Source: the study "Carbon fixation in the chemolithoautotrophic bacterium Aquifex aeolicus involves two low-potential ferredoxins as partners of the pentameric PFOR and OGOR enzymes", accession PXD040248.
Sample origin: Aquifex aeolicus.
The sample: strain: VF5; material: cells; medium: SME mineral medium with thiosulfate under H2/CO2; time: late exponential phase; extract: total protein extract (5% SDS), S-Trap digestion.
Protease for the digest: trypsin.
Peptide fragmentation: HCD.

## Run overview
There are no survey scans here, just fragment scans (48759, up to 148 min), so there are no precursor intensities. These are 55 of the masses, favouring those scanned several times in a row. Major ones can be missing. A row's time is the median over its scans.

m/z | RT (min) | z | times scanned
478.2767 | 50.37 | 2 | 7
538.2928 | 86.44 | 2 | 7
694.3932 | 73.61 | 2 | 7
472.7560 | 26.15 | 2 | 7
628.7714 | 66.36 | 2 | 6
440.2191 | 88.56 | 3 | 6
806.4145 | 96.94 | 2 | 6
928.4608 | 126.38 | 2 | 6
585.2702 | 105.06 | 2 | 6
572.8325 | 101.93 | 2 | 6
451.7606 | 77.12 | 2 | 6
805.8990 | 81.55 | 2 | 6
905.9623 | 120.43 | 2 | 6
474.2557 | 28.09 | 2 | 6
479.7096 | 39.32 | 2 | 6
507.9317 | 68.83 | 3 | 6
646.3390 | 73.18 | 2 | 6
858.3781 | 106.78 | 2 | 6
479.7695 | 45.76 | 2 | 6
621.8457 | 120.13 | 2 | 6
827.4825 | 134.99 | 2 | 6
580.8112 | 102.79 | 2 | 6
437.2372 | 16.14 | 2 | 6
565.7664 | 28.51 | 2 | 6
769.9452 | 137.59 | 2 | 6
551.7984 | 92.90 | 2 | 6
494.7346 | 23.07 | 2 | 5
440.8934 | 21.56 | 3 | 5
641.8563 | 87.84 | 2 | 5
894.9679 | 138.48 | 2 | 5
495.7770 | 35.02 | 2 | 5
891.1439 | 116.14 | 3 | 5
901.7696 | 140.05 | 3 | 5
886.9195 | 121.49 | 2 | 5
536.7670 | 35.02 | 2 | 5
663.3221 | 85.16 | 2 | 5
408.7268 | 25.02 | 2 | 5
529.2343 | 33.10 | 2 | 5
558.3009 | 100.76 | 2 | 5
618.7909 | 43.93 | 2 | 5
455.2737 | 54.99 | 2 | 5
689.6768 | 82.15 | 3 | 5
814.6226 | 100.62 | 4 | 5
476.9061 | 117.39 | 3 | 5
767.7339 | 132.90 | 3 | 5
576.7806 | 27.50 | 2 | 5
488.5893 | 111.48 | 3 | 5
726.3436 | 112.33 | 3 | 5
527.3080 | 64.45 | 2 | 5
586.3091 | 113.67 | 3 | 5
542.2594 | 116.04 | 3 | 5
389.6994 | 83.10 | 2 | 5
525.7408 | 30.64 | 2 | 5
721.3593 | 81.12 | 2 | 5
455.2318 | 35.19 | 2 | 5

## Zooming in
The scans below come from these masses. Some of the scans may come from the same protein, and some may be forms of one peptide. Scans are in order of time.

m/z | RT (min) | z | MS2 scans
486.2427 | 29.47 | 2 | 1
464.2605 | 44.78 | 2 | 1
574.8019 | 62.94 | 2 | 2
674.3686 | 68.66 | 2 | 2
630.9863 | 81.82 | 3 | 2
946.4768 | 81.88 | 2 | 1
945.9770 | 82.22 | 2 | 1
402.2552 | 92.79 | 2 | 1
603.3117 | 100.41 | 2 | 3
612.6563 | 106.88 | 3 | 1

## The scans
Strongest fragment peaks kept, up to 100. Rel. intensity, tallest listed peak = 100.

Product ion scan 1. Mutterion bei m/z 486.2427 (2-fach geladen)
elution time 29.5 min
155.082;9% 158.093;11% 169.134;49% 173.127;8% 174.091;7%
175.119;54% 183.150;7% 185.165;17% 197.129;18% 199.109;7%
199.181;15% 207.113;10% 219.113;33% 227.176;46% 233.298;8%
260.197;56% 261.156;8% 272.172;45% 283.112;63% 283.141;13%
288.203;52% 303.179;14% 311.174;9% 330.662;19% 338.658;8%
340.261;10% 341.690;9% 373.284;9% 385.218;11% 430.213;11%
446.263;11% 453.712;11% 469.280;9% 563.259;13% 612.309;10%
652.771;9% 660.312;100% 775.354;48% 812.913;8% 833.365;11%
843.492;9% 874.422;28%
Peptide candidates:
1) PVNEEDLR 0.98
Marked peaks: 158.09: y1-17, 169.13: a2, 175.12: y1, 197.13: b2, 288.20: y2, 311.17: b3, 385.22: y3-18, 775.35: y6, 874.42: y7

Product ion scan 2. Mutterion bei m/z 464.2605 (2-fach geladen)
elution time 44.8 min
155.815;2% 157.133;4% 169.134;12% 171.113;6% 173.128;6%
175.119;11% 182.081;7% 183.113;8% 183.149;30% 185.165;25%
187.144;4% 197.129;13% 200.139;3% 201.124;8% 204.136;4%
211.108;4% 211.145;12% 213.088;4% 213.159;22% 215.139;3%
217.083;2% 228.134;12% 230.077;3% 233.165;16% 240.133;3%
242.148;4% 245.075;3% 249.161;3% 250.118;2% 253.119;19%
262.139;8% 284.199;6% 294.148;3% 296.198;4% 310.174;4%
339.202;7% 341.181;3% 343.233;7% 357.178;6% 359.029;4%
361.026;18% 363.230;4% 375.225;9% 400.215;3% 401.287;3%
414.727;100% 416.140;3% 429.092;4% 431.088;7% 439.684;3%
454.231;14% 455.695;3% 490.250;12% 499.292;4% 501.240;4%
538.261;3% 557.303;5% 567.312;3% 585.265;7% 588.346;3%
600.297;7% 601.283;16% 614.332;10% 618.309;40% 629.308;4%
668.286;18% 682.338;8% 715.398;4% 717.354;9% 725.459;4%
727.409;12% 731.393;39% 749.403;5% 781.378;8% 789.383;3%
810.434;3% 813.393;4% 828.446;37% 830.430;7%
Peptide candidates:
1) VPIQDIDK 0.99
Marked peaks: 169.13: a2, 197.13: b2, 262.14: y2, 339.20: internal-PIQ, 357.18: internal-IQD, 375.23: y3, 414.73: y7(2+), 454.23: internal-PIQD, 490.25: y4, 567.31: internal-PIQDI, 600.30: y5-18, 601.28: y5-17, 618.31: y5, 682.34: internal-PIQDID, 731.39: y6, 810.43: y7-18, 828.45: y7

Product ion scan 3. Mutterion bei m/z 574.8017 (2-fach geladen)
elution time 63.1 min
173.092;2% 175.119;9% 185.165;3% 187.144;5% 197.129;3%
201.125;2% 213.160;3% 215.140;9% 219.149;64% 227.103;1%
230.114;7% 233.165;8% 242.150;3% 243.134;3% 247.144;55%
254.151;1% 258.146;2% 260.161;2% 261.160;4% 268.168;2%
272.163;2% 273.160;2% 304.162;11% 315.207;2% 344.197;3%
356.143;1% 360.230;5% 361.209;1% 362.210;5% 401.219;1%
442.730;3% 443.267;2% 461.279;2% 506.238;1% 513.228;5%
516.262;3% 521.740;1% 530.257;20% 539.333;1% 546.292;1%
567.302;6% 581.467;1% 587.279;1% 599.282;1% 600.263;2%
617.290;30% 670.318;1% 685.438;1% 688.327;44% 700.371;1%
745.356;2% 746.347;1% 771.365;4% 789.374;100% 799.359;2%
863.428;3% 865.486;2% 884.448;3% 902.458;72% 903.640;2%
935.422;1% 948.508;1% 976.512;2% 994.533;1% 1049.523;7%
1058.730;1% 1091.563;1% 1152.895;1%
Peptide candidates:
1) VFITASPEER 0.99
Marked peaks: 173.09: internal-TA, 175.12: y1, 187.14: internal-IT-28, 197.13: internal-IT-18, 215.14: internal-IT, 219.15: a2, 227.10: internal-PE, 233.17: internal-FI-28, 247.14: b2, 261.16: internal-FI, 304.16: y2, 344.20: internal-FIT-18, 356.14: internal-PEE, 360.23: b3, 362.21: internal-FIT, 442.73: y8-18(2+), 443.27: b4-18, 461.28: b4, 513.23: y4-17, 516.26: y9-18(2+), 530.26: y4, 599.28: y5-18, 600.26: y5-17, 617.29: y5, 670.32: y6-18, 688.33: y6, 771.37: y7-18, 789.37: y7, 884.45: y8-18, 902.46: y8, 1049.52: y9

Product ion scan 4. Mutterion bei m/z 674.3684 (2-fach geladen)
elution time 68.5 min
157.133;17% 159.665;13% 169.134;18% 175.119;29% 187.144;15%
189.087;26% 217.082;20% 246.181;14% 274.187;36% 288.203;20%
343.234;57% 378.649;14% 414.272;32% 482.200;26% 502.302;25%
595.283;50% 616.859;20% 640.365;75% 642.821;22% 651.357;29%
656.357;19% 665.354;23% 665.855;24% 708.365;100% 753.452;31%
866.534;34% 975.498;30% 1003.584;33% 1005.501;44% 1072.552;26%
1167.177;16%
Peptide candidates:
1) DAGTHIIPEAPVK 0.99
Marked peaks: 246.18: y2, 343.23: y3, 414.27: y4, 482.20: b5, 502.30: y9(2+), 595.28: b6, 616.86: y12(2+), 640.37: y6, 665.35: p-18(2+), 665.86: p-17(2+), 708.37: b7, 753.45: y7, 866.53: y8, 1003.58: y9, 1005.50: b10

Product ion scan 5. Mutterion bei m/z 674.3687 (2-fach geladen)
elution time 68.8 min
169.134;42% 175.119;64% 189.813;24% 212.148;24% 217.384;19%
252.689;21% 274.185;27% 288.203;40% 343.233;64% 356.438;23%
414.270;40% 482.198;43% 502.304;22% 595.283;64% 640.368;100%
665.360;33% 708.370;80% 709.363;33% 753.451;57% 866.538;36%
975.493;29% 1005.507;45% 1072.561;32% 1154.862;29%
The same precursor as scan 4 and at about the same time. Shared peaks include that scan's b7, b10, y3, y4, y6, y7, y8 and y9(2+).
Peptide candidates:
1) DAGTHIIPEAPVK 0.99
Marked peaks: 343.23: y3, 414.27: y4, 482.20: b5, 502.30: y9(2+), 595.28: b6, 640.37: y6, 665.36: p-18(2+), 708.37: b7, 753.45: y7, 866.54: y8, 1005.51: b10

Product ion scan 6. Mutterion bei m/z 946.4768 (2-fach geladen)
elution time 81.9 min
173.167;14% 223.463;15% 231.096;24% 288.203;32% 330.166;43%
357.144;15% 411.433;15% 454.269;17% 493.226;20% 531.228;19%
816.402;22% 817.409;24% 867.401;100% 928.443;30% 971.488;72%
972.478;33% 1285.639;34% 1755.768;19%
Peptide candidates:
1) TEVYIEGKPVNEEDLR isolated at M+1 0.90
Marked peaks: 231.10: b2, 288.20: y2, 330.17: b3, 493.23: b4, 971.49: y8, 1285.64: y11

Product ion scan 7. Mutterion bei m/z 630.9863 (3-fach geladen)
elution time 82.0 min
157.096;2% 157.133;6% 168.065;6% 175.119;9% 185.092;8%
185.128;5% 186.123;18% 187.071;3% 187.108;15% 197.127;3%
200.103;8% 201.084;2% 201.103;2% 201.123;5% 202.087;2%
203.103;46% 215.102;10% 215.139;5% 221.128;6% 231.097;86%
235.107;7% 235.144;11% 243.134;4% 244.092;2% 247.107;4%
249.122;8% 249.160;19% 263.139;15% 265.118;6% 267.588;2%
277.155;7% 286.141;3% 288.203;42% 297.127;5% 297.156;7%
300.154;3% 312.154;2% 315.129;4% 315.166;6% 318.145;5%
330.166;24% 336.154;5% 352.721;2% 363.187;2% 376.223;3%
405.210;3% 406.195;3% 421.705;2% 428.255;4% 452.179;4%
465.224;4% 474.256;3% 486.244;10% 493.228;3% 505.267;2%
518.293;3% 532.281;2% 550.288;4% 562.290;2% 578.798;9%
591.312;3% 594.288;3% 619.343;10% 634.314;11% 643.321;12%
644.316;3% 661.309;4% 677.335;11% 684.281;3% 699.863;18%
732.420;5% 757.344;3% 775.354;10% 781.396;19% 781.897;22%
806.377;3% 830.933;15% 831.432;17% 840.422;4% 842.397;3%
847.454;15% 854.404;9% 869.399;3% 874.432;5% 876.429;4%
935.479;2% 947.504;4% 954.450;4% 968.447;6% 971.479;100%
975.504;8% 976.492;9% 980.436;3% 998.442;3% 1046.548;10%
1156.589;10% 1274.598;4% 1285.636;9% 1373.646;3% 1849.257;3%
Against scan 1, the neutral mass is about 919.47 Da heavier. The peaks in common include that scan's y1, y2, y6 and y7.
Peptide candidates:
1) TEVYIEGKPVNEEDLR 0.99
Marked peaks: 175.12: y1, 186.12: internal-GK, 187.07: internal-EG, 197.13: internal-PV, 203.10: a2, 215.14: internal-IE-28, 231.10: b2, 235.14: internal-VY-28, 243.13: internal-IE, 244.09: internal-NE, 249.16: internal-YI-28, 263.14: internal-VY, 277.16: internal-YI, 288.20: y2, 297.16: internal-EGK-18, 300.15: internal-IEG, 312.15: b3-18, 315.17: internal-EGK, 330.17: b3, 376.22: internal-VYI, 406.20: internal-YIE, 486.24: y8(2+), 493.23: b4, 505.27: internal-EVYI, 550.29: y9(2+), 578.80: y10(2+), 634.31: y11-18(2+), 643.32: y11(2+), 661.31: y5, 684.28: internal-PVNEED, 699.86: y12(2+), 757.34: y6-18, 775.35: y6, 781.40: y13(2+), 781.90: y13(2+) iso1, 830.93: y14(2+), 831.43: y14(2+) iso1, 874.43: y7, 954.45: y8-17, 971.48: y8, 1156.59: y10, 1285.64: y11

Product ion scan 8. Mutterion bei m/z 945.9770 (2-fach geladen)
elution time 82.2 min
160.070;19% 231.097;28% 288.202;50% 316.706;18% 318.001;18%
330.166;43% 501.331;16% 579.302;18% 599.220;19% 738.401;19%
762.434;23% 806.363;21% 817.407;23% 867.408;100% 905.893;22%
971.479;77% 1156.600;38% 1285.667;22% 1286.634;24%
Same neutral mass as scan 7, in a different charge state and at about the same time. The peaks in common include scan 7's b2, b3, y2, y8 and y10.
Peptide candidates:
1) TEVYIEGKPVNEEDLR 0.90
Marked peaks: 231.10: b2, 288.20: y2, 330.17: b3, 971.48: y8, 1156.60: y10

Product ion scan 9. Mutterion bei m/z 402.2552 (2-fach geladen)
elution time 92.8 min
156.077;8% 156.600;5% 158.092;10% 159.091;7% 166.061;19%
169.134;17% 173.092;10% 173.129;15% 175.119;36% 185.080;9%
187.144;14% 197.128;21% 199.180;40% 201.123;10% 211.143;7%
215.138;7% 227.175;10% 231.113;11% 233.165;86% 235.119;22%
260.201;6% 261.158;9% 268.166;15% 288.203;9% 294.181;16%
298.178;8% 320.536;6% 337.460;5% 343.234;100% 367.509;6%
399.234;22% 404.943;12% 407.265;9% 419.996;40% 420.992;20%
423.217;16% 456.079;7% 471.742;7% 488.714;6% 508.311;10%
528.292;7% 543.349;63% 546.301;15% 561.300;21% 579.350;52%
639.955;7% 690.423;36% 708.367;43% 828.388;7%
Peptide candidates: no peptide assigned

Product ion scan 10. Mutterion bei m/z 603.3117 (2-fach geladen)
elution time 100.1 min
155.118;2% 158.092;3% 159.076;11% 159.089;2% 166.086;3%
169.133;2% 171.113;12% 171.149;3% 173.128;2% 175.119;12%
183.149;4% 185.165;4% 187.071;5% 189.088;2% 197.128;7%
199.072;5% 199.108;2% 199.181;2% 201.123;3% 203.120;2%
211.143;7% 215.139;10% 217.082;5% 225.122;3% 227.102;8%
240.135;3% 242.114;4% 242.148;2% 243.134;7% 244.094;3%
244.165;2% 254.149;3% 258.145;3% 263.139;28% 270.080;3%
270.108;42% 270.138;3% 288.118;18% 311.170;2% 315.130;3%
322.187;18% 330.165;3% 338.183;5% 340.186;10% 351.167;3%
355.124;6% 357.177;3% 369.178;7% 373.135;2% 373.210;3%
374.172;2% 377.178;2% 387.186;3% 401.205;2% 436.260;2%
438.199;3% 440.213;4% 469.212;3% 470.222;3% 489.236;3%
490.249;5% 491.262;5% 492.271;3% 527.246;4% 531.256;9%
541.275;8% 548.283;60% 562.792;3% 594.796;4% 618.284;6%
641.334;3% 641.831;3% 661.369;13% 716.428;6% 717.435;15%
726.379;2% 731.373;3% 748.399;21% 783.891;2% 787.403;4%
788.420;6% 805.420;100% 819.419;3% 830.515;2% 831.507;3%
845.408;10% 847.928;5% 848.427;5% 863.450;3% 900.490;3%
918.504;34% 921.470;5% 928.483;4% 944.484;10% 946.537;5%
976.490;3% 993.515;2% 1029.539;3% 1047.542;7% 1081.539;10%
Peptide candidates:
1) ASELGSIPEFR 0.99
Marked peaks: 158.09: y1-17, 159.08: b2, 171.11: internal-LG, 173.13: internal-SI-28, 175.12: y1, 183.15: internal-IP-28, 189.09: internal-SE-28, 199.07: internal-SE-18, 199.11: internal-PE-28, 201.12: internal-SI, 211.14: internal-IP, 215.14: internal-EL-28, 217.08: internal-SE, 225.12: internal-EL-18, 227.10: internal-PE, 240.14: internal-LGS-18, 243.13: internal-EL, 258.15: internal-LGS, 270.11: b3-18, 288.12: b3, 322.19: y2, 330.17: internal-SEL, 340.19: internal-IPE, 373.21: a4, 374.17: internal-PEF, 387.19: internal-SELG, 401.21: b4, 440.21: b5-18, 527.25: b6-18, 531.26: y4-17, 548.28: y4, 594.80: p-17(2+), 661.37: y5, 731.37: y6-17, 748.40: y6, 787.40: y7-18, 805.42: y7, 900.49: y8-18, 918.50: y8, 1029.54: y9-18, 1047.54: y9

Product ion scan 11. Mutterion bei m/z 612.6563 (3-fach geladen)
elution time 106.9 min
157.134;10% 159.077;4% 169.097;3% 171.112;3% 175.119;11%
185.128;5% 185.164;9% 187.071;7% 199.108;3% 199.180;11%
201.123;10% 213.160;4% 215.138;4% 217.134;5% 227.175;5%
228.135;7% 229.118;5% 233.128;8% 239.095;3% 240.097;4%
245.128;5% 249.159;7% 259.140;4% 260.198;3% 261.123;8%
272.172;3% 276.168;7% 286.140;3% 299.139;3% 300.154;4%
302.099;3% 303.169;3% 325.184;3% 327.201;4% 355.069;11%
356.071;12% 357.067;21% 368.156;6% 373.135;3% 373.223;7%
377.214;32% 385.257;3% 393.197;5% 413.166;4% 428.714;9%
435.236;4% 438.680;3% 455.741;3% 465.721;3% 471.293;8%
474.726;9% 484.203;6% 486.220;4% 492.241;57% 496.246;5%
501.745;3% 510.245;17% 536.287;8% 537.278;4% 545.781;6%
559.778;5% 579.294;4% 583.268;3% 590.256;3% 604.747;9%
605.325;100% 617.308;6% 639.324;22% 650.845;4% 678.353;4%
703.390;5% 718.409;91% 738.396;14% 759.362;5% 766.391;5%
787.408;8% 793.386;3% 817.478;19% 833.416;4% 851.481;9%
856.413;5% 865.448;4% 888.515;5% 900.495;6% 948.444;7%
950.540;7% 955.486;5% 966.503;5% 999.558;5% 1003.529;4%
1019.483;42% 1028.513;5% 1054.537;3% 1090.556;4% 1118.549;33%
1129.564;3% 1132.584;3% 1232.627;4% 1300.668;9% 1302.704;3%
Peptide candidates:
1) YPFKPAEDAVIIDTTR 0.99
Marked peaks: 159.08: internal-DA-28, 169.10: internal-PA, 171.11: internal-AV, 175.12: y1, 185.16: internal-VI-28, 187.07: internal-DA, 199.18: internal-II-28, 201.12: internal-ID-28, 213.16: internal-VI, 217.13: internal-PF-28, 227.18: internal-II, 229.12: internal-ID, 233.13: a2, 245.13: internal-PF, 259.14: y2-17, 261.12: b2, 276.17: y2, 286.14: internal-DAV, 303.17: y5(2+), 373.22: internal-PFK, 377.21: y3, 413.17: internal-PAED, 465.72: b8-18(2+), 474.73: b8(2+), 484.20: internal-PAEDA, 492.24: y4, 510.25: b9(2+), 536.29: b4, 559.78: b10(2+), 583.27: internal-PAEDAV, 605.33: y5, 650.85: y12(2+), 718.41: y6, 817.48: y7, 833.42: b7, 888.52: y8, 948.44: b8, 1019.48: b9, 1090.56: a10, 1118.55: b10, 1132.58: y10, 1300.67: y12

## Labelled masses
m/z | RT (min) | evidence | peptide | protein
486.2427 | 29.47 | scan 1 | PVNEEDLR | cmk
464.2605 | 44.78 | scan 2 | VPIQDIDK | cmk
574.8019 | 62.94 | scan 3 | VFITASPEER | cmk
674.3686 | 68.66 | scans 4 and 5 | DAGTHIIPEAPVK | cmk
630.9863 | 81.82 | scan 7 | TEVYIEGKPVNEEDLR | cmk
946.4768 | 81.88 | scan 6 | TEVYIEGKPVNEEDLR isolated at M+1 | cmk
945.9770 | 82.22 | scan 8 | TEVYIEGKPVNEEDLR | cmk
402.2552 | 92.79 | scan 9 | not assigned | -
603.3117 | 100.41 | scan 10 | ASELGSIPEFR | cmk
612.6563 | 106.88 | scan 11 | YPFKPAEDAVIIDTTR | cmk

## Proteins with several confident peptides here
- Scans 1, 2, 3, 4, 5, 6, 7, 8, 10 and 11: 7 peptides of Cytidylate kinase (cmk, O67907). These scans cover residues 47-54, 69-84, 92-102, 124-146 and 183-198 of its 222 residues.